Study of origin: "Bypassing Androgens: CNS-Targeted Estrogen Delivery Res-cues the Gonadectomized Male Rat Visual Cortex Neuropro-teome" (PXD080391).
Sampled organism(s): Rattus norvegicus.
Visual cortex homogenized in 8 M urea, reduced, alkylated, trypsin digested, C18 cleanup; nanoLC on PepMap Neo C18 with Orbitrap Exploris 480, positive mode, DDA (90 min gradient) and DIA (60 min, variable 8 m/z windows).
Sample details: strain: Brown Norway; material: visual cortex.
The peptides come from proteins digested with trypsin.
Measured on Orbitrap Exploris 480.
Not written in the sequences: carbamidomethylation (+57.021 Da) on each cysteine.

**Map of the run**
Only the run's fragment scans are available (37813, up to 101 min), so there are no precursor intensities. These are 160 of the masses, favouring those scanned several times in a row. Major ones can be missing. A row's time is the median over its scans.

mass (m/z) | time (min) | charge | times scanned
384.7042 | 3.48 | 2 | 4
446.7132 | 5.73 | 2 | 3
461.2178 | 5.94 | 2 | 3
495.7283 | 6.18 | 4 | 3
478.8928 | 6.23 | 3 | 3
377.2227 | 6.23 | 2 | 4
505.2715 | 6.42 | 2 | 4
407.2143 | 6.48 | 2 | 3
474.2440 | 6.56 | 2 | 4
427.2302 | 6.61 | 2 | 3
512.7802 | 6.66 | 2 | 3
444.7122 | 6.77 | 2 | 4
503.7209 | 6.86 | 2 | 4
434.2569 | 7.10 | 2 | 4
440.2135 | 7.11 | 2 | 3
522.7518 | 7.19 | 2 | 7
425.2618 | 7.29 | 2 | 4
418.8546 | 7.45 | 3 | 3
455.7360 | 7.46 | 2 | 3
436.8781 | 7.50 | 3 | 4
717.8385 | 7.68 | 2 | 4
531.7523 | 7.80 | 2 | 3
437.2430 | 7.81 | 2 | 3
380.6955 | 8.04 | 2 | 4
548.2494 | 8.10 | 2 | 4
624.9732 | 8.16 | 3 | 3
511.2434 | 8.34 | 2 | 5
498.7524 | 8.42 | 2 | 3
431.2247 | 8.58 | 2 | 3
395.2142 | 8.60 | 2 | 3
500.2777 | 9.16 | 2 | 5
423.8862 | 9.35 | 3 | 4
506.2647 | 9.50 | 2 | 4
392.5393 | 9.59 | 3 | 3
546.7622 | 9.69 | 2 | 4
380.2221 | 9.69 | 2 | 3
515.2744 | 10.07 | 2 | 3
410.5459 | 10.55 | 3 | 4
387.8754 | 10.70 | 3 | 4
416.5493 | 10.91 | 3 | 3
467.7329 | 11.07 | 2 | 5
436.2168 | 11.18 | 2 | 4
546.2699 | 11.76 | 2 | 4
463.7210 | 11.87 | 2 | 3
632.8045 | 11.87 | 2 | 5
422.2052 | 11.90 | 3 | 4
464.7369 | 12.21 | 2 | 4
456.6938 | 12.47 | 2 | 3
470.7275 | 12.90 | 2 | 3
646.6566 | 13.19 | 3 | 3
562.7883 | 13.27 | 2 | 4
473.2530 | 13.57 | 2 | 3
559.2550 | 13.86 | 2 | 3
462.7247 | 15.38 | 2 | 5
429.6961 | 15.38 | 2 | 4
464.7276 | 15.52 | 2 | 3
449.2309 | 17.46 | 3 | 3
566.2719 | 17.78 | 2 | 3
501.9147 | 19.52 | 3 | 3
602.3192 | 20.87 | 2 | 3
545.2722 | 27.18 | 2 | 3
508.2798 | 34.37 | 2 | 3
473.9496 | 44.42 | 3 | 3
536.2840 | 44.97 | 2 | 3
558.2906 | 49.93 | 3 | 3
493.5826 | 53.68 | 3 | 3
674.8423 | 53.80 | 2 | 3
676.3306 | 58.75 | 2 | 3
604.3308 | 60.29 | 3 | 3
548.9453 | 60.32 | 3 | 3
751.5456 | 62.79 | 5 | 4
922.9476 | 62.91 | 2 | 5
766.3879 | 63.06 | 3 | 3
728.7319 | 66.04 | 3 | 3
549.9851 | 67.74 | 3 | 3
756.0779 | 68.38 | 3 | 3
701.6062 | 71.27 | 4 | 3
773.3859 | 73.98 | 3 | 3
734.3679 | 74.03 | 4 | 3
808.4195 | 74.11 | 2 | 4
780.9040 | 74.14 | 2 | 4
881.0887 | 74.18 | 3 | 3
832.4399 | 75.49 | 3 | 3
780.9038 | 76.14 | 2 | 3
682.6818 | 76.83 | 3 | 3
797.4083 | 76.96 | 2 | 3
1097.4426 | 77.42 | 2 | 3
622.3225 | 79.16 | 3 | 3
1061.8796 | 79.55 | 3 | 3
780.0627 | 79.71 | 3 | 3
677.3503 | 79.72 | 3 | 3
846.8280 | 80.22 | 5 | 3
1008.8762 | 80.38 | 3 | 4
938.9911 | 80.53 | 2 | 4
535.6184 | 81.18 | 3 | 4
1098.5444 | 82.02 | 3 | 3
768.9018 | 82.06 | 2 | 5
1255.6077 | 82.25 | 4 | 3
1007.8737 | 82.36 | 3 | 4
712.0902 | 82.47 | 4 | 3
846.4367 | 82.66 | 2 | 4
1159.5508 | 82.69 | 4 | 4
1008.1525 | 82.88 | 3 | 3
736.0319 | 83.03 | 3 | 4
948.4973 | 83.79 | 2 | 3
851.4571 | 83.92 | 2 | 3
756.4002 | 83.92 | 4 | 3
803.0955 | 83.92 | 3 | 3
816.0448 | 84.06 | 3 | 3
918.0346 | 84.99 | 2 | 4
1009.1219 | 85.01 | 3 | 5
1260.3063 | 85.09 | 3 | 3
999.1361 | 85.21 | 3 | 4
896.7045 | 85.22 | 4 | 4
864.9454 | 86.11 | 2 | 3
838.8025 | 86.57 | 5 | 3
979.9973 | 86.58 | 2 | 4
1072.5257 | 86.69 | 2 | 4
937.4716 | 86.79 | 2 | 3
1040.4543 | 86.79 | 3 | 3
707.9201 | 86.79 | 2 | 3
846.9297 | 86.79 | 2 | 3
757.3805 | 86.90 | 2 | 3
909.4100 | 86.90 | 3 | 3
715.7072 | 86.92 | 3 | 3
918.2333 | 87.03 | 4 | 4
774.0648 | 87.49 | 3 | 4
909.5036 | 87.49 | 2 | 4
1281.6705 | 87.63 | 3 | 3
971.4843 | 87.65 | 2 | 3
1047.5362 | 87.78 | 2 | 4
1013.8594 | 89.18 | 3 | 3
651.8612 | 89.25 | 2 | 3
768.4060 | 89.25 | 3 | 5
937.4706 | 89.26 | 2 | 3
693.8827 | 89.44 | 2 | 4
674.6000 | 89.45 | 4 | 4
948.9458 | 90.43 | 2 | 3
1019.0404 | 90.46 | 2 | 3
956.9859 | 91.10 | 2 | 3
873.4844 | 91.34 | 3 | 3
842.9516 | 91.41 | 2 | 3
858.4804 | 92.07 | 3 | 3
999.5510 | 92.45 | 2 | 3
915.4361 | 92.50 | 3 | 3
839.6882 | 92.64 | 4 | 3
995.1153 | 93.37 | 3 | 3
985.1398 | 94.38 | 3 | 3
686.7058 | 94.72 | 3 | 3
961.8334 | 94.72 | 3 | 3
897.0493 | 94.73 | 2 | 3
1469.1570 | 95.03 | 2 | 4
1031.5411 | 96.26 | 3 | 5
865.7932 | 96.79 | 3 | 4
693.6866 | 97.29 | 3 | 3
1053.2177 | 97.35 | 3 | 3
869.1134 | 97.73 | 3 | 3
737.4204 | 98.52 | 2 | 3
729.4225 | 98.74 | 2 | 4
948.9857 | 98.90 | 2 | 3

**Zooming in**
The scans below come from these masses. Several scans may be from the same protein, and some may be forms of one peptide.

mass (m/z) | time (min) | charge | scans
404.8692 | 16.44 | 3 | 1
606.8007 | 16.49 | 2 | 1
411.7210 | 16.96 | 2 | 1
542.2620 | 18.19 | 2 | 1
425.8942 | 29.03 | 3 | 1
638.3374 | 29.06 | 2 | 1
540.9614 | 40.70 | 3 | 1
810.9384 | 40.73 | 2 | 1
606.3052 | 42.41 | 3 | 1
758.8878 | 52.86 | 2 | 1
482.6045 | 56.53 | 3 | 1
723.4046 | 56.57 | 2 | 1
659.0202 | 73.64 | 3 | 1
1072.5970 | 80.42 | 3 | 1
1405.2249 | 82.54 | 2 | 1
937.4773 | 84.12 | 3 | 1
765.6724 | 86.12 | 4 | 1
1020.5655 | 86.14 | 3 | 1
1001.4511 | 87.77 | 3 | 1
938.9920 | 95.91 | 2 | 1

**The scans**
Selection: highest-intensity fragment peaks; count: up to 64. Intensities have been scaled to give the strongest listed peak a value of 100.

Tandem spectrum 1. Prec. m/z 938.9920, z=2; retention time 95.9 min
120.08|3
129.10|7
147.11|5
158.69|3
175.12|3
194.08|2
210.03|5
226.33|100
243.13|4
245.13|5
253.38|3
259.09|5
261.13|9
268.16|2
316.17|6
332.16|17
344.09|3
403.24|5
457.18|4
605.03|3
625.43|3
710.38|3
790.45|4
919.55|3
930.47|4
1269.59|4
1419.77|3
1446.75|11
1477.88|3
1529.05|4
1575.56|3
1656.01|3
Plausible peptides: {"LM[Oxidation]AVPNLSMLETIDSVK": "highly likely, 90%"}
From: Pyridoxal phosphate homeostasis protein (Plpbp, A0ABK0LN13)
Fragment matches:
- 129.10: y_1-H2O+
- 147.11: y_1+
- 261.13: b_2+
- 268.16: b_3-CH4SO+
- 332.16: b_3+
- 930.47: p-NH3++
- 1446.75: y_13+

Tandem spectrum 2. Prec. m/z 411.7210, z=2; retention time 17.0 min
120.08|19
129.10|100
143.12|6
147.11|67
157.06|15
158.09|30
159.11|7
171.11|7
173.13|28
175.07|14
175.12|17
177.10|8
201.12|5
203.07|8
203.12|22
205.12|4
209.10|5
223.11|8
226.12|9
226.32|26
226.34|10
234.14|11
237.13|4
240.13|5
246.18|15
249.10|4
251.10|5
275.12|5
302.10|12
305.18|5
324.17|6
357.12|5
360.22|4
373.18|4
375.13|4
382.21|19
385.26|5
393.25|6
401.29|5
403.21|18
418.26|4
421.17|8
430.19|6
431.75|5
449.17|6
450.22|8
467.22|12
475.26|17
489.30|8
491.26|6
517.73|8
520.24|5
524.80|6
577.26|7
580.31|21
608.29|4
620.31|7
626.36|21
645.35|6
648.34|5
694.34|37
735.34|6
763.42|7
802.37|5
Plausible peptides: {"KGEDFVK": "almost certain, 99%"}
From: Malate dehydrogenase, mitochondrial (Mdh2, P04636)
Fragment matches:
- 120.08: immonium F
- 129.10: y_1-H2O+
- 147.11: y_1+
- 246.18: y_2+
- 302.10: internal-GED
- 393.25: y_3+
- 403.21: p-NH3++
- 430.19: b_4+
- 449.17: internal-GEDF
- 577.26: b_5+
- 694.34: y_6+
Apparently also in the isolation window: NAVSVHHALASK (3+, m/z 411.89): y_2+ 234.14, y_3+ 305.18, y_4+ 418.26, y_5+ 489.30, y_6+ 626.36, y_7+ 763.42

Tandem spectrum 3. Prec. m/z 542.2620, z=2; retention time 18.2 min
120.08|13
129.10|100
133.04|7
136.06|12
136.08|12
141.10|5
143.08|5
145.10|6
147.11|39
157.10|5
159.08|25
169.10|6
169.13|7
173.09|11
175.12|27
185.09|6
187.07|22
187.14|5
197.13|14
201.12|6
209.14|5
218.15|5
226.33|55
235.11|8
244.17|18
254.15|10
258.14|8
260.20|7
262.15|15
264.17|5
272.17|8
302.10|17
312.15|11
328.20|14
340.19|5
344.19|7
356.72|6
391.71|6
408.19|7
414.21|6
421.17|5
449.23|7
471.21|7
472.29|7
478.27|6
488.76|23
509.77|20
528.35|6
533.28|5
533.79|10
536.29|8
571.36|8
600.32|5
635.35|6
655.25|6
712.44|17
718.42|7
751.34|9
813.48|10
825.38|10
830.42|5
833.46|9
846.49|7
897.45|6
Plausible peptides: {"GEDFVKNM[Oxidation]K": "almost certain, 99%"}
From: Malate dehydrogenase, mitochondrial (Mdh2, P04636)
Fragment matches:
- 120.08: immonium F
- 129.10: y_1-H2O+
- 147.11: y_1+
- 159.08: a_2+
- 187.07: b_2+
- 302.10: b_3+
- 344.19: y_3-CH4SO+
- 391.71: y_6++
- 408.19: y_3+
- 449.23: y_7++
- 472.29: y_4-CH4SO+
- 536.29: y_4+
- 571.36: y_5-CH4SO+
- 635.35: y_5+
- 718.42: y_6-CH4SO+
- 833.46: y_7-CH4SO+
- 897.45: y_7+

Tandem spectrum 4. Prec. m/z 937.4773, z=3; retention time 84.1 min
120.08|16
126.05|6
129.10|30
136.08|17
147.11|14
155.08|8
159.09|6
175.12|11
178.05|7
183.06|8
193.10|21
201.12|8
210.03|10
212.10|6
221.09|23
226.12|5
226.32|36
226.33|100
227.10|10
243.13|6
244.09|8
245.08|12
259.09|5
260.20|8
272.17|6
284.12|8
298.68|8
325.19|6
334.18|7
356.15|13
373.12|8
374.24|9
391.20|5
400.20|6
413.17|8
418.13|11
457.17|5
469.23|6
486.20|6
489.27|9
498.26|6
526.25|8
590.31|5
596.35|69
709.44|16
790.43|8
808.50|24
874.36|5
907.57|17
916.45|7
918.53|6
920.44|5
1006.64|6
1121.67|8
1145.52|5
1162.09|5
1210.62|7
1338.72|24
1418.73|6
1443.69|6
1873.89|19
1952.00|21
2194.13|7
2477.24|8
Plausible peptides: {"GYLGPEQ[Deamidated]LPDCLKGCDVVVIPAGVPR": "highly likely, 95%"}
From: Malate dehydrogenase, mitochondrial (Mdh2, P04636)
Fragment matches:
- 136.08: immonium Y
- 175.12: y_1+
- 193.10: a_2+
- 221.09: b_2+
- 226.12: internal-PAG
- 272.17: y_2+
- 284.12: internal-GPE
- 298.68: y_6++
- 325.19: internal-PAGV
- 334.18: b_3+
- 356.15: internal-PEQ[Deamidated]
- 373.12: internal-PDC
- 391.20: b_4+
- 413.17: internal-GPEQ[Deamidated]
- 469.23: internal-PEQ[Deamidated]L
- 486.20: internal-LPDC
- 596.35: y_6+
- 709.44: y_7+
- 808.50: y_8+
- 907.57: y_9+
- 1006.64: y_10+
- 1121.67: y_11+
- 1162.09: y_21++
- 1210.62: y_22++
- 1338.72: y_13+
- 1952.00: y_18+
- 2194.13: y_20+
- 2477.24: y_23+

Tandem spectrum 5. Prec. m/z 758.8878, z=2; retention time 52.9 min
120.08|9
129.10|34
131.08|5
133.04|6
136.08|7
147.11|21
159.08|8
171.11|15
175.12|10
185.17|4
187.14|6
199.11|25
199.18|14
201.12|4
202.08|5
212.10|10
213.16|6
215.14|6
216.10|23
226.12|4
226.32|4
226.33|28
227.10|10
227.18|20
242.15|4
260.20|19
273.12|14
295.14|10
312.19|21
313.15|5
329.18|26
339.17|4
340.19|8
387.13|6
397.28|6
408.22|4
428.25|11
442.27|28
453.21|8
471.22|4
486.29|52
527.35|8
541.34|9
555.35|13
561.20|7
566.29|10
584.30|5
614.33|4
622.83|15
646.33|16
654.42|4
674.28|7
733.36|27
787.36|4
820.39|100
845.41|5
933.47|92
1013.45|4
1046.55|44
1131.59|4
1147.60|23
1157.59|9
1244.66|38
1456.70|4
Plausible peptides: {"ASNPTLLSSCPEIK": "almost certain, 99%"}
From: Pyridoxal phosphate homeostasis protein (Plpbp, A0ABK0LN13)
Fragment matches:
- 129.10: y_1-H2O+
- 131.08: a_2+
- 133.04: immonium C(cam)
- 147.11: y_1+
- 159.08: b_2+
- 171.11: internal-PT-CO
- 187.14: internal-TL-CO
- 199.11: internal-PT
- 199.18: internal-LL-CO
- 201.12: internal-LS
- 202.08: internal-SN
- 212.10: internal-NP
- 215.14: internal-TL
- 227.10: internal-PE
- 227.18: internal-LL
- 260.20: y_2+
- 273.12: b_3+
- 295.14: internal-NPT-H2O
- 312.19: internal-PTL
- 313.15: internal-NPT
- 340.19: internal-PEI
- 387.13: internal-CPE
- 453.21: b_5-H2O+
- 471.22: b_5+
- 486.29: y_4+
- 566.29: b_6-H2O+
- 584.30: b_6+
- 622.83: y_11++
- 646.33: y_5+
- 733.36: y_6+
- 820.39: y_7+
- 933.47: y_8+
- 1046.55: y_9+
- 1147.60: y_10+
- 1244.66: y_11+

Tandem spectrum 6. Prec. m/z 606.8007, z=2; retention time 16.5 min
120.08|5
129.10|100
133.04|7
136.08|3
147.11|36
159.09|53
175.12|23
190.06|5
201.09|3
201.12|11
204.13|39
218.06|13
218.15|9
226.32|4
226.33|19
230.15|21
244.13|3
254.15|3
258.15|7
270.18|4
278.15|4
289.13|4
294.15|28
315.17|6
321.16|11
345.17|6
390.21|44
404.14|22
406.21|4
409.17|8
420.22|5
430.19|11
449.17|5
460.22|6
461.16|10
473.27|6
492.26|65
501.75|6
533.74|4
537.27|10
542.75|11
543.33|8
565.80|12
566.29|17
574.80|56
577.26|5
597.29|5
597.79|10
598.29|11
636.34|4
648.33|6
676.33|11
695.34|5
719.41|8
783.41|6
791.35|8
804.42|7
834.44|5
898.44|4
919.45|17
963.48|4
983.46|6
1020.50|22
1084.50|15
Against scan 2, the neutral mass is about 390.16 Da heavier. The peaks in common include that scan's b_4+, b_5+ and y_1+. Shifted by that mass: that scan's y_2+ to 636.34 (y_5+ here), y_3+ to 783.41 (y_6+ here), y_6+ to 1084.50 (y_9+ here).
Plausible peptides: {"KGEDFVKN[Deamidated]M[Oxidation]K": "almost certain, 99%"}
From: Malate dehydrogenase, mitochondrial (Mdh2, P04636)
Fragment matches:
- 120.08: immonium F
- 129.10: y_1-H2O+
- 147.11: y_1+
- 230.15: y_2-CH4SO+
- 289.13: b_5++
- 294.15: y_2+
- 315.17: b_3+
- 345.17: y_3-CH4SO+
- 409.17: y_3+
- 430.19: b_4+
- 449.17: internal-GEDF
- 473.27: y_4-CH4SO+
- 533.74: b_9++
- 537.27: y_4+
- 542.75: y_9++
- 574.80: p-CH4SO++
- 577.26: b_5+
- 597.79: p-H2O++
- 598.29: p-NH3++
- 636.34: y_5+
- 648.33: a_6+
- 676.33: b_6+
- 719.41: y_6-CH4SO+
- 783.41: y_6+
- 804.42: b_7+
- 834.44: y_7-CH4SO+
- 898.44: y_7+
- 919.45: b_8+
- 963.48: y_8-CH4SO+
- 1020.50: y_9-CH4SO+
- 1084.50: y_9+

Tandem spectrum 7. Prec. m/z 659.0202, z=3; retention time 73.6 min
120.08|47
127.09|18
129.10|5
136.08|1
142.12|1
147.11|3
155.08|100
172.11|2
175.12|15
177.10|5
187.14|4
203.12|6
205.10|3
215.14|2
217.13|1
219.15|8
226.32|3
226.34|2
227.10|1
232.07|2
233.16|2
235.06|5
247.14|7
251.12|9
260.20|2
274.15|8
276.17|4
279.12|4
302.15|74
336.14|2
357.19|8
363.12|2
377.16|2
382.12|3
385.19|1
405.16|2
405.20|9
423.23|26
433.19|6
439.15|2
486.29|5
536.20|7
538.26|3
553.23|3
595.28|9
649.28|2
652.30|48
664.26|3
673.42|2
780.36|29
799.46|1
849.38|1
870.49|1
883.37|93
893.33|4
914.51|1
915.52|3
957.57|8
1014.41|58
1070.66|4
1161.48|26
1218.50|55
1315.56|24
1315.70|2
Plausible peptides: {"ITPFEEKM[Oxidation]IAEAIPELK": "highly likely, 90%"}
From: Malate dehydrogenase, mitochondrial (Mdh2, P04636)
Fragment matches:
- 120.08: immonium F
- 129.10: y_1-H2O+
- 147.11: y_1+
- 187.14: a_2+
- 215.14: b_2+
- 260.20: y_2+
- 486.29: y_4+
- 799.46: y_7+
- 870.49: y_8+

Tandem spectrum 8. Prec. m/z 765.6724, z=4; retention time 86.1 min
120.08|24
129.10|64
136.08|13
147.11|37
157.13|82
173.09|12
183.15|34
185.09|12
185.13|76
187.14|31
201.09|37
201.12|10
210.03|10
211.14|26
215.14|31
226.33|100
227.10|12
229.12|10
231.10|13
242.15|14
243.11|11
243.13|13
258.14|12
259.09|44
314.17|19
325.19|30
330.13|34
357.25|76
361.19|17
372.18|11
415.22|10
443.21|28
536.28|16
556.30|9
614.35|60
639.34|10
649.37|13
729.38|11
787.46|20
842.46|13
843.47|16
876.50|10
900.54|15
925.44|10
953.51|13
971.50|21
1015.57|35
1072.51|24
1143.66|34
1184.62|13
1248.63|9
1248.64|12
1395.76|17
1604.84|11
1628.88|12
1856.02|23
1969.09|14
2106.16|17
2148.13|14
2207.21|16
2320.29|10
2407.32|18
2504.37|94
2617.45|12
Plausible peptides: {"LAEELPSLTHLNLSGNNLKDISTLEPLK": "almost certain, 99%"}
From: Acidic leucine-rich nuclear phosphoprotein 32 family member B (Anp32b, Q9EST6)
Fragment matches:
- 129.10: y_1-H2O+
- 147.11: y_1+
- 157.13: a_2+
- 173.09: internal-AE-CO
- 183.15: internal-LP-CO
- 185.09: internal-PS
- 185.13: b_2+
- 187.14: internal-LT-CO
- 201.09: internal-AE
- 201.12: internal-SL
- 211.14: internal-LP
- 215.14: internal-LT
- 227.10: internal-EP
- 229.12: internal-DI
- 231.10: internal-EE-CO
- 243.13: internal-EL
- 258.14: internal-LSG
- 259.09: internal-EE
- 314.17: b_3+
- 330.13: internal-AEE
- 357.25: y_3+
- 372.18: internal-EEL
- 415.22: a_4+
- 443.21: b_4+
- 536.28: internal-PSLTH
- 556.30: b_5+
- 649.37: internal-PSLTHL
- 787.46: y_7+
- 900.54: y_8+
- 1015.57: y_9+
- 1143.66: y_10+
- 1628.88: y_15+
- 1856.02: y_17+
- 1969.09: y_18+
- 2106.16: y_19+
- 2207.21: y_20+
- 2320.29: y_21+
- 2407.32: y_22+
- 2504.37: y_23+
- 2617.45: y_24+

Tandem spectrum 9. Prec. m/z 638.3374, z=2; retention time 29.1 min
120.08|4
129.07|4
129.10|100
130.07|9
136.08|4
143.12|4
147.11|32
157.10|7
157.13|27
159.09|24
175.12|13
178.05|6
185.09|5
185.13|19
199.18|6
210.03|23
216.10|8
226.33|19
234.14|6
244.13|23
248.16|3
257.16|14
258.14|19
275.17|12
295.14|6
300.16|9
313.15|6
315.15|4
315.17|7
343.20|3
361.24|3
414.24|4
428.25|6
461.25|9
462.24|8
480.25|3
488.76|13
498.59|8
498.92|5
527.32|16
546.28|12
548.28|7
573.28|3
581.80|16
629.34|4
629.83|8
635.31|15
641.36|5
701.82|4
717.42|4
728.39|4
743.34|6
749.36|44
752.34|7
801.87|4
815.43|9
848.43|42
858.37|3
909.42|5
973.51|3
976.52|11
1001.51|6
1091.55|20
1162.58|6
Plausible peptides: {"LADKVNSSWQK": "almost certain, 99%"}
From: Pyridoxal phosphate homeostasis protein (Plpbp, A0ABK0LN13)
Fragment matches:
- 129.10: y_1-H2O+
- 147.11: y_1+
- 157.13: a_2+
- 159.09: immonium W
- 185.13: b_2+
- 244.13: internal-DK
- 257.16: y_2-H2O+
- 258.14: y_2-NH3+
- 275.17: y_2+
- 300.16: b_3+
- 315.15: internal-WQ
- 315.17: internal-ADK
- 343.20: internal-DKV
- 414.24: internal-ADKV
- 428.25: b_4+
- 461.25: y_3+
- 480.25: y_8-NH3++
- 488.76: y_8++
- 527.32: b_5+
- 546.28: y_9++
- 548.28: y_4+
- 573.28: y_10-NH3++
- 581.80: y_10++
- 629.83: p-NH3++
- 635.31: y_5+
- 641.36: b_6+
- 728.39: b_7+
- 749.36: y_6+
- 815.43: b_8+
- 848.43: y_7+
- 973.51: a_9+
- 976.52: y_8+
- 1001.51: b_9+
- 1091.55: y_9+
- 1162.58: y_10+

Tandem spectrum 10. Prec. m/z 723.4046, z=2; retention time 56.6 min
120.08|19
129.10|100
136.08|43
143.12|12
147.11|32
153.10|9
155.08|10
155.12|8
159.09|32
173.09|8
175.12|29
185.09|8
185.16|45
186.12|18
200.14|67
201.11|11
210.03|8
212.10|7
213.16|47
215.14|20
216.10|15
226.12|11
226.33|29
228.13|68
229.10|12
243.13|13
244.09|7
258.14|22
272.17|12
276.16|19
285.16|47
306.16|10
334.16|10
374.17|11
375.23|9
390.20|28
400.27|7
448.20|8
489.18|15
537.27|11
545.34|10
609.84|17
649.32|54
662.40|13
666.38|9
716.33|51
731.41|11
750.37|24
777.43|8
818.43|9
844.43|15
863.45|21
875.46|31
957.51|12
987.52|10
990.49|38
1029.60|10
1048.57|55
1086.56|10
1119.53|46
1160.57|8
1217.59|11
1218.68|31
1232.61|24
Plausible peptides: {"NLGIGKITPFEEK": "almost certain, 99%"}
From: Malate dehydrogenase, mitochondrial (Mdh2, P04636)
Fragment matches:
- 120.08: immonium F
- 129.10: y_1-H2O+
- 147.11: y_1+
- 200.14: a_2+
- 228.13: b_2+
- 258.14: y_2-H2O+
- 276.16: y_2+
- 285.16: b_3+
- 374.17: internal-PFE
- 609.84: y_11++
- 649.32: y_5+
- 666.38: y_12++
- 750.37: y_6+
- 863.45: y_7+
- 1048.57: y_9+
- 1218.68: y_11+
Apparently also in the isolation window: VLIEDGSGEAVLSR (2+, m/z 722.89): y_1+ 175.12, b_2+ 213.16, y_3+ 375.23, y_5+ 545.34, y_7+ 731.41, y_8+ 818.43, y_9+ 875.46, y_10+ 990.49, y_11+ 1119.53, y_12+ 1232.61

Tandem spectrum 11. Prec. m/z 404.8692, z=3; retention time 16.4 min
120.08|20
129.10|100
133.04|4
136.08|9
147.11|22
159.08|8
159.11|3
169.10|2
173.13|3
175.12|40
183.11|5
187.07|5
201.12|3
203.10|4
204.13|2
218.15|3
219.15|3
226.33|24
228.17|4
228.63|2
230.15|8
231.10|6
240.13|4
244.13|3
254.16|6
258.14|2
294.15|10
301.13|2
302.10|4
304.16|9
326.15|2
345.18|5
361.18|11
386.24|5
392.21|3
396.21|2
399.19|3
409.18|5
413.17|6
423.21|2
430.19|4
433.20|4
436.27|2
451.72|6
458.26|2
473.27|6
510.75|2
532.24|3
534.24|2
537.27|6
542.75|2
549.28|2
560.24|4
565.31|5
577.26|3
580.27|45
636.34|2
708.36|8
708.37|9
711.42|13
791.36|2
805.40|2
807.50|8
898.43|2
Same neutral mass as scan 6, at another charge and at about the same time. Shared peaks include that scan's b_5+, y_1+, y_2+, y_3+, y_4+, y_5+, y_7+ and y_9++.
Plausible peptides: {"KGEDFVKN[Deamidated]M[Oxidation]K": "almost certain, 99%"}
From: Malate dehydrogenase, mitochondrial (Mdh2, P04636)
Fragment matches:
- 120.08: immonium F
- 129.10: y_1-H2O+
- 147.11: y_1+
- 169.10: b_2-NH3+
- 230.15: y_2-CH4SO+
- 294.15: y_2+
- 302.10: internal-GED
- 345.18: y_3-CH4SO+
- 392.21: y_6++
- 399.19: p-NH3+++
- 409.18: y_3+
- 413.17: b_4-NH3+
- 430.19: b_4+
- 451.72: b_8-NH3++
- 473.27: y_4-CH4SO+
- 510.75: y_9-CH4SO++
- 534.24: y_9-NH3++
- 537.27: y_4+
- 542.75: y_9++
- 560.24: b_5-NH3+
- 577.26: b_5+
- 636.34: y_5+
- 898.43: y_7+

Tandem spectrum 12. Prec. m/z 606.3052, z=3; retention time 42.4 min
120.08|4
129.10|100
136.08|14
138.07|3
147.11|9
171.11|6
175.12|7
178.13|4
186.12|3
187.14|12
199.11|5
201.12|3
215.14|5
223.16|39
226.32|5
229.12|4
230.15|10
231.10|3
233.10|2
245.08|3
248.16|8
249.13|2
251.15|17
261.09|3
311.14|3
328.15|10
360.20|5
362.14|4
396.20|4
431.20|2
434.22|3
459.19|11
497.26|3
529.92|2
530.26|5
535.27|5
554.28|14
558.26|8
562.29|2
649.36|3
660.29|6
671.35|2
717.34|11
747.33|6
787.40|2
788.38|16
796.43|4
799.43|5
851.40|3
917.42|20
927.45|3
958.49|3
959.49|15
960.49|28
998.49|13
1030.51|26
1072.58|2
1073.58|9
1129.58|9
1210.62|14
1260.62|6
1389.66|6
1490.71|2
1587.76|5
Plausible peptides: {"TKPTEMVIEAYGHGQR": "almost certain, 99%"}
From: Pyridoxal phosphate homeostasis protein (Plpbp, A0ABK0LN13)
Fragment matches:
- 136.08: immonium Y
- 175.12: y_1+
- 230.15: b_2+
- 249.13: y_4++
- 328.15: internal-PTE
- 360.20: y_3+
- 362.14: internal-TEM
- 459.19: internal-PTEM
- 497.26: y_4+
- 529.92: y_14+++
- 554.28: y_5+
- 558.26: internal-PTEMV
- 671.35: internal-PTEMVI
- 717.34: y_6+
- 787.40: b_7+
- 788.38: y_7+
- 917.42: y_8+
- 1030.51: y_9+
- 1129.58: y_10+
- 1260.62: y_11+
- 1389.66: y_12+
- 1490.71: y_13+
- 1587.76: y_14+

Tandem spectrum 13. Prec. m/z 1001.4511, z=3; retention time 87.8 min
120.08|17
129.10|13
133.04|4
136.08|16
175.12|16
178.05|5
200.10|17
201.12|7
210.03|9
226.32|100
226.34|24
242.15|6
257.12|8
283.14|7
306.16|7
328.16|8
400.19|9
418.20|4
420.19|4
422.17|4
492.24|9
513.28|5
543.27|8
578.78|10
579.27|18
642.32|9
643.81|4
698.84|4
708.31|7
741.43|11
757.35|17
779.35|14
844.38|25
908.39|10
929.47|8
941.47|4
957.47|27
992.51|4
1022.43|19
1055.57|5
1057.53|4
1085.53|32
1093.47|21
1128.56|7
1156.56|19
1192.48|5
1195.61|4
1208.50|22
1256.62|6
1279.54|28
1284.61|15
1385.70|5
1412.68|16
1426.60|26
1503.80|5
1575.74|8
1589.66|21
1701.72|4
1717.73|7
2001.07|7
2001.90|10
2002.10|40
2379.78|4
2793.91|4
Plausible peptides: unassigned
Several fragments fit a peptide of similar m/z: RQDLEDSLQAQQYFADANEAESWMR (3+, m/z 1001.12): y_1+ 175.12, y_2+ 306.16, b_3+ 400.19, y_3+ 492.24, b_4+ 513.28, y_4+ 579.27, b_5+ 642.32, y_5+ 708.31, b_6+ 757.35, y_6+ 779.35, b_7+ 844.38, y_7+ 908.39, b_8+ 957.47, y_8+ 1022.43, b_9+ 1085.53, y_9+ 1093.47, b_10+ 1156.56, y_10+ 1208.50, y_11+ 1279.54, b_11+ 1284.61, b_12+ 1412.68, y_12+ 1426.60, b_13+ 1575.74, y_13+ 1589.66, y_14+ 1717.73

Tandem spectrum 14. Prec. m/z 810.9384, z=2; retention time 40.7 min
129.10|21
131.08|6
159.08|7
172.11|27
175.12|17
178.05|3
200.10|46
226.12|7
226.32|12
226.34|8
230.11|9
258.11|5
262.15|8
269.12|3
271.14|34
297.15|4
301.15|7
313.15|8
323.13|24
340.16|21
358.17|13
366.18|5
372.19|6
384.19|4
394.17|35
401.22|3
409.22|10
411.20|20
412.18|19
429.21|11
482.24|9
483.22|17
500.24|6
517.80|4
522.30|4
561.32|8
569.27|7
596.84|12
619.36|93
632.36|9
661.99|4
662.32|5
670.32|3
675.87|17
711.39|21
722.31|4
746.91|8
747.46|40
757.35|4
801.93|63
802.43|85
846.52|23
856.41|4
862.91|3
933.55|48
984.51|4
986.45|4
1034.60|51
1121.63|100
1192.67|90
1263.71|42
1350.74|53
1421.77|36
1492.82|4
Plausible peptides: {"QAASAASTSVKPIFSR": "almost certain, 99%"}
From: NADH dehydrogenase [ubiquinone] 1 alpha subcomplex subunit 6 (Ndufa6, D4A3V2)
Fragment matches:
- 131.08: internal-AS-CO
- 159.08: internal-AS
- 172.11: a_2+
- 175.12: y_1+
- 200.10: b_2+
- 230.11: internal-AAS
- 262.15: y_2+
- 271.14: b_3+
- 301.15: internal-AASA
- 340.16: b_4-H2O+
- 358.17: b_4+
- 401.22: a_5+
- 409.22: y_3+
- 411.20: b_5-H2O+
- 412.18: b_5-NH3+
- 429.21: b_5+
- 482.24: b_6-H2O+
- 483.22: b_6-NH3+
- 500.24: b_6+
- 517.80: y_9++
- 522.30: y_4+
- 561.32: y_10++
- 569.27: b_7-H2O+
- 596.84: y_11++
- 619.36: y_5+
- 632.36: y_12++
- 670.32: b_8-H2O+
- 675.87: y_13++
- 711.39: y_14++
- 746.91: y_15++
- 757.35: b_9-H2O+
- 801.93: p-H2O++
- 802.43: p-NH3++
- 846.52: y_7+
- 856.41: b_10-H2O+
- 933.55: y_8+
- 984.51: b_11-H2O+
- 1034.60: y_9+
- 1121.63: y_10+
- 1192.67: y_11+
- 1263.71: y_12+
- 1350.74: y_13+
- 1421.77: y_14+
- 1492.82: y_15+

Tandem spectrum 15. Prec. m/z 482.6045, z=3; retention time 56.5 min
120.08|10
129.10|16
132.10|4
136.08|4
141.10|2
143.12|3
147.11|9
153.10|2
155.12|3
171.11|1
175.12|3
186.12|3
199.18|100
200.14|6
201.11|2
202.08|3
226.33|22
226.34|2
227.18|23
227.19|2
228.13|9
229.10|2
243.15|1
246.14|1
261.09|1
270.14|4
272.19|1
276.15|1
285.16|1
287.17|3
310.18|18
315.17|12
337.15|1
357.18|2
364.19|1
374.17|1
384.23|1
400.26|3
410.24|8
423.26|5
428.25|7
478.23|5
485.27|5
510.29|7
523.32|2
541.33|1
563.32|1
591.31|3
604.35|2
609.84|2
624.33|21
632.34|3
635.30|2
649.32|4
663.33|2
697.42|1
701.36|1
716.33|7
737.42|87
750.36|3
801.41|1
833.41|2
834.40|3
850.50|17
Same neutral mass as scan 10, in a different charge state and at about the same time. Recurring here: scan 10's b_2+, b_3+, y_1+, y_2+, y_5+, y_6+ and y_11++.
Plausible peptides: {"NLGIGKITPFEEK": "highly likely, 90%"}
From: Malate dehydrogenase, mitochondrial (Mdh2, P04636)
Fragment matches:
- 120.08: immonium F
- 129.10: y_1-H2O+
- 147.11: y_1+
- 200.14: a_2+
- 228.13: b_2+
- 276.15: y_2+
- 285.16: b_3+
- 609.84: y_11++
- 649.32: y_5+
- 750.36: y_6+
Apparently also in the isolation window: LIINSLYK (2+, m/z 482.30): b_2+ 227.18, y_2+ 310.18, y_3+ 423.26, y_4+ 510.29, b_5+ 541.33, y_5+ 624.33, y_6+ 737.42, y_7+ 850.50

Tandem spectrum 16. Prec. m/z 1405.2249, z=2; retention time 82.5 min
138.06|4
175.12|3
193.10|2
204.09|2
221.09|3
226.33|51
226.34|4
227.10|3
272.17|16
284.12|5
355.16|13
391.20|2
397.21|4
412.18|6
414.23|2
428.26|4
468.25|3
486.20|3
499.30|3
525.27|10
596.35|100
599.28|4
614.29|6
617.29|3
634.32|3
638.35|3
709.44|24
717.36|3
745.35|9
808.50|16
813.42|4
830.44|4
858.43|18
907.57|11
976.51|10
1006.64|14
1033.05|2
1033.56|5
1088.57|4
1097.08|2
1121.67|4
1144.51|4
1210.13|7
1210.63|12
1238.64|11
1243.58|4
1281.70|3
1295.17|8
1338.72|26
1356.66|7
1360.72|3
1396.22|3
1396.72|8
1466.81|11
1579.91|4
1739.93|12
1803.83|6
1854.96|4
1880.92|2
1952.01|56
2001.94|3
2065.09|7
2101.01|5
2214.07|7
Relative to scan 4, the neutral mass is about 0.97 Da lighter. Shared peaks include that scan's y_6+, y_7+, y_8+, y_9+, y_10+, y_11+, y_13+ and y_18+. Moved by the same mass, divided by the ion's charge: that scan's y_22++ to 1210.13.
Plausible peptides: {"GYLGPEQLPDCLKGCDVVVIPAGVPR": "almost certain, 99%"}
From: Malate dehydrogenase, mitochondrial (Mdh2, P04636)
Fragment matches:
- 175.12: y_1+
- 193.10: a_2+
- 221.09: b_2+
- 227.10: internal-PE
- 272.17: y_2+
- 284.12: internal-GPE
- 355.16: internal-PEQ
- 391.20: b_4+
- 397.21: internal-LGPE
- 412.18: internal-GPEQ
- 428.26: y_4+
- 468.25: internal-PEQL
- 486.20: internal-LPDC
- 499.30: y_5+
- 596.35: y_6+
- 599.28: b_6-H2O+
- 614.29: internal-PDCLK
- 617.29: b_6+
- 709.44: y_7+
- 717.36: a_7+
- 745.35: b_7+
- 808.50: y_8+
- 830.44: a_8+
- 858.43: b_8+
- 907.57: y_9+
- 976.51: y_18++
- 1006.64: y_10+
- 1033.05: y_19++
- 1033.56: y_19++ isotope
- 1088.57: y_20-NH3++
- 1097.08: y_20++
- 1121.67: y_11+
- 1210.13: y_22++
- 1210.63: y_22++ isotope
- 1238.64: y_23++
- 1281.70: y_12+
- 1295.17: y_24++
- 1338.72: y_13+
- 1396.22: p-H2O++
- 1396.72: p-NH3++
- 1466.81: y_14+
- 1579.91: y_15+
- 1739.93: y_16+
- 1854.96: y_17+
- 1952.01: y_18+
- 2001.94: b_18+
- 2065.09: y_19+
- 2101.01: b_19+

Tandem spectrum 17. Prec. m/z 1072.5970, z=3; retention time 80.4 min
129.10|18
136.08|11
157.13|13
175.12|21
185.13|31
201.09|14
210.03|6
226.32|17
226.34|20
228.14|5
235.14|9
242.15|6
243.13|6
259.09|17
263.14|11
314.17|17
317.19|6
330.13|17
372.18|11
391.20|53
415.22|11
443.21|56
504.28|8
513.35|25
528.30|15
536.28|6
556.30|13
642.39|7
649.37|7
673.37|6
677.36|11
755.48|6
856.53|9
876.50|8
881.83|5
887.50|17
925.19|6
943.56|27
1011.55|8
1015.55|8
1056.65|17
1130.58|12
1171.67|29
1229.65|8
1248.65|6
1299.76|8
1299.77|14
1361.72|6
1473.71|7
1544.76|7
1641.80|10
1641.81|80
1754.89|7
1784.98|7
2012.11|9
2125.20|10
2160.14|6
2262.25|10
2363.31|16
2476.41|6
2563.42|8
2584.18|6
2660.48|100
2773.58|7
Against scan 8, this peptide measures about 156.11 Da heavier. Shared peaks include scan 8's b_2+, b_3+, b_4+ and b_5+. Shifted by that mass: that scan's y_3+ to 513.35 (y_4+ here), y_7+ to 943.56 (y_8+ here), y_8+ to 1056.65 (y_9+ here), y_9+ to 1171.67 (y_10+ here), y_10+ to 1299.77 (y_11+ here).
Plausible peptides: {"LAEELPSLTHLNLSGNNLKDISTLEPLKR": "almost certain, 99%"}
From: Acidic leucine-rich nuclear phosphoprotein 32 family member B (Anp32b, Q9EST6)
Fragment matches:
- 157.13: a_2+
- 175.12: y_1+
- 185.13: b_2+
- 201.09: internal-AE
- 228.14: internal-LN
- 243.13: internal-EL
- 259.09: internal-EE
- 314.17: b_3+
- 330.13: internal-AEE
- 372.18: internal-EEL
- 415.22: a_4+
- 443.21: b_4+
- 513.35: y_4+
- 528.30: a_5+
- 536.28: internal-PSLTH
- 556.30: b_5+
- 642.39: y_5+
- 649.37: internal-PSLTHL
- 755.48: y_6+
- 856.53: y_7+
- 943.56: y_8+
- 1056.65: y_9+
- 1171.67: y_10+
- 1299.77: y_11+
- 1784.98: y_16+
- 2012.11: y_18+
- 2125.20: y_19+
- 2160.14: b_20+
- 2262.25: y_20+
- 2363.31: y_21+
- 2476.41: y_22+
- 2563.42: y_23+
- 2660.48: y_24+
- 2773.58: y_25+
Apparently also in the isolation window: YVQLPADEVDTQLLQDAAR (2+, m/z 1073.05): b_2+ 263.14, y_3+ 317.19, b_3+ 391.20, b_4+ 504.28, y_6+ 673.37, y_9+ 1015.55, y_10+ 1130.58, y_11+ 1229.65, y_13+ 1473.71, y_14+ 1544.76, y_15+ 1641.81, y_16+ 1754.89

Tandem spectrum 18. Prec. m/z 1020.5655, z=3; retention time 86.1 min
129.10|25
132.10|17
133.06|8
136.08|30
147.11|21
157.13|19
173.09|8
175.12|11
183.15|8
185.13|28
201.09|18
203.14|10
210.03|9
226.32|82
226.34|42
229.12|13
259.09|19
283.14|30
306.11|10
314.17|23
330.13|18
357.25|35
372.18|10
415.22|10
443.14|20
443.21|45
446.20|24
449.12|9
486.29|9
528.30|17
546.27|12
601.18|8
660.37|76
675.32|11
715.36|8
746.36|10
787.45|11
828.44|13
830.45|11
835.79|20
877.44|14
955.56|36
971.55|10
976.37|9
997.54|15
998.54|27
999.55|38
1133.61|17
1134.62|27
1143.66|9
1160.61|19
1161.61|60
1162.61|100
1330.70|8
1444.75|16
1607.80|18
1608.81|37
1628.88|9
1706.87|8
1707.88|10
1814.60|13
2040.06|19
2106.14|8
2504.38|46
The same neutral mass as scan 8, at another charge and at about the same time. Recurring here: scan 8's b_4+, y_1+, y_3+, y_7+, y_10+, y_15+, y_19+ and y_23+.
Plausible peptides: {"LAEELPSLTHLNLSGNNLKDISTLEPLK": "highly likely, 90%"}
From: Acidic leucine-rich nuclear phosphoprotein 32 family member B (Anp32b, Q9EST6)
Fragment matches:
- 129.10: y_1-H2O+
- 147.11: y_1+
- 157.13: a_2+
- 185.13: b_2+
- 314.17: b_3+
- 330.13: internal-AEE
- 357.25: y_3+
- 372.18: internal-EEL
- 415.22: a_4+
- 443.21: b_4+
- 486.29: y_4+
- 787.45: y_7+
- 998.54: y_9-NH3+
- 1143.66: y_10+
- 1628.88: y_15+
- 2106.14: y_19+
- 2504.38: y_23+

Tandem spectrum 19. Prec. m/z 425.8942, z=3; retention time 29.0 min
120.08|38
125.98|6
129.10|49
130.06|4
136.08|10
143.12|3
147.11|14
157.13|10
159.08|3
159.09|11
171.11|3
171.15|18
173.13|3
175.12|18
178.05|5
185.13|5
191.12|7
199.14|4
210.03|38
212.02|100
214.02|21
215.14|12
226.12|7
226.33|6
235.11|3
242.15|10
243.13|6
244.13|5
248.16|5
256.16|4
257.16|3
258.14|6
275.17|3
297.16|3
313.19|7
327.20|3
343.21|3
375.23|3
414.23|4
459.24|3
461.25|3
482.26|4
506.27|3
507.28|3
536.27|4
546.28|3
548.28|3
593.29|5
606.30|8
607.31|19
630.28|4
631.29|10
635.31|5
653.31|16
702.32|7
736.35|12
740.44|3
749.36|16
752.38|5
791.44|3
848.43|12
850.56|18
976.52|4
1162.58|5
Same neutral mass as scan 9, at another charge and at about the same time. Shared peaks include that scan's y_3+, y_4+, y_5+, y_6+, y_7+, y_8+, y_9++ and y_10+.
Plausible peptides: {"LADKVNSSWQK": "almost certain, 99%"}
From: Pyridoxal phosphate homeostasis protein (Plpbp, A0ABK0LN13)
Fragment matches:
- 129.10: y_1-H2O+
- 147.11: y_1+
- 157.13: a_2+
- 159.09: immonium W
- 185.13: b_2+
- 257.16: y_2-H2O+
- 258.14: y_2-NH3+
- 275.17: y_2+
- 461.25: y_3+
- 546.28: y_9++
- 548.28: y_4+
- 635.31: y_5+
- 749.36: y_6+
- 848.43: y_7+
- 976.52: y_8+
- 1162.58: y_10+

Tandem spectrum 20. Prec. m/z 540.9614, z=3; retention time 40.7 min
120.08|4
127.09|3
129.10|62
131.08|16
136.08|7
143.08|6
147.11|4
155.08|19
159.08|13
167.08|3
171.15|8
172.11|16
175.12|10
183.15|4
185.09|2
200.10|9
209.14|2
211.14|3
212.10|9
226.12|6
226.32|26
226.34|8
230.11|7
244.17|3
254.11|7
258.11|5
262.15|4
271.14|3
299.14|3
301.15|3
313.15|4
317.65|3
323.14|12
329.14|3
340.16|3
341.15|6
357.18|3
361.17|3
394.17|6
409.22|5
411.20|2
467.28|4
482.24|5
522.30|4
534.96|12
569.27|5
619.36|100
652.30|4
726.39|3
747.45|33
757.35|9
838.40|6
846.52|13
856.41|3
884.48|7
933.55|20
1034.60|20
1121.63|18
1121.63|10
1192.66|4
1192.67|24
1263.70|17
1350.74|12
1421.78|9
The same neutral mass as scan 14, at another charge and at about the same time. The peaks in common include that scan's y_7+, y_8+, y_9+, y_10+, y_11+, y_12+, y_13+ and y_14+.
Plausible peptides: {"QAASAASTSVKPIFSR": "almost certain, 99%"}
From: NADH dehydrogenase [ubiquinone] 1 alpha subcomplex subunit 6 (Ndufa6, D4A3V2)
Fragment matches:
- 120.08: immonium F
- 131.08: internal-AS-CO
- 143.08: internal-AA
- 159.08: internal-AS
- 172.11: a_2+
- 175.12: y_1+
- 183.15: internal-PI-CO
- 200.10: b_2+
- 211.14: internal-PI
- 212.10: internal-AAS-H2O
- 230.11: internal-AAS
- 254.11: b_3-NH3+
- 262.15: y_2+
- 271.14: b_3+
- 301.15: internal-AASA
- 340.16: b_4-H2O+
- 341.15: b_4-NH3+
- 409.22: y_3+
- 411.20: b_5-H2O+
- 467.28: y_8++
- 482.24: b_6-H2O+
- 522.30: y_4+
- 534.96: p-H2O+++
- 569.27: b_7-H2O+
- 619.36: y_5+
- 747.45: y_6+
- 757.35: b_9-H2O+
- 846.52: y_7+
- 856.41: b_10-H2O+
- 933.55: y_8+
- 1034.60: y_9+
- 1121.63: y_10+
- 1192.67: y_11+
- 1263.70: y_12+
- 1350.74: y_13+
- 1421.78: y_14+

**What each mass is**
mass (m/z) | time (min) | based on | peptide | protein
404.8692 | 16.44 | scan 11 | KGEDFVKN[Deamidated]M[Oxidation]K | Mdh2
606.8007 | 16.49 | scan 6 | KGEDFVKN[Deamidated]M[Oxidation]K | Mdh2
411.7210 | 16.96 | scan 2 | KGEDFVK | Mdh2
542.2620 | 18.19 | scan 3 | GEDFVKNM[Oxidation]K | Mdh2
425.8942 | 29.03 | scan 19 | LADKVNSSWQK | Plpbp
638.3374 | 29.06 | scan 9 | LADKVNSSWQK | Plpbp
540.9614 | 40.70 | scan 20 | QAASAASTSVKPIFSR | Ndufa6
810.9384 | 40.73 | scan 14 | QAASAASTSVKPIFSR | Ndufa6
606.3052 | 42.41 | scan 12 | TKPTEMVIEAYGHGQR | Plpbp
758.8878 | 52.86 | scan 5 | ASNPTLLSSCPEIK | Plpbp
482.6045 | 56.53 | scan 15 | NLGIGKITPFEEK | Mdh2
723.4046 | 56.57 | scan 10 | NLGIGKITPFEEK | Mdh2
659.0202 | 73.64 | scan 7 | ITPFEEKM[Oxidation]IAEAIPELK | Mdh2
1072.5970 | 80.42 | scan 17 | LAEELPSLTHLNLSGNNLKDISTLEPLKR | Anp32b
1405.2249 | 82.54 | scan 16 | GYLGPEQLPDCLKGCDVVVIPAGVPR | Mdh2
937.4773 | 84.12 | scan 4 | GYLGPEQ[Deamidated]LPDCLKGCDVVVIPAGVPR | Mdh2
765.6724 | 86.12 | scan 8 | LAEELPSLTHLNLSGNNLKDISTLEPLK | Anp32b
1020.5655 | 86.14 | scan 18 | LAEELPSLTHLNLSGNNLKDISTLEPLK | Anp32b
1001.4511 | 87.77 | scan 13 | not assigned | -
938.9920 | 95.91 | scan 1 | LM[Oxidation]AVPNLSMLETIDSVK | Plpbp

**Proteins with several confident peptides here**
- Scans 1, 5, 9, 12 and 19: 4 peptides of Pyridoxal phosphate homeostasis protein (Plpbp, A0ABK0LN13). These scans cover residues 48-63, 77-90 and 105-132 of its 297 residues.
- Scans 2, 3, 4, 6, 7, 10, 11, 15 and 16: 6 peptides of Malate dehydrogenase, mitochondrial (Mdh2, P04636). These scans cover residues 79-104, 302-324 and 329-338 of its 338 residues.
- Scans 8, 17 and 18: 2 peptides of Acidic leucine-rich nuclear phosphoprotein 32 family member B (Anp32b, Q9EST6). These scans cover residues 83-111 of its 272 residues.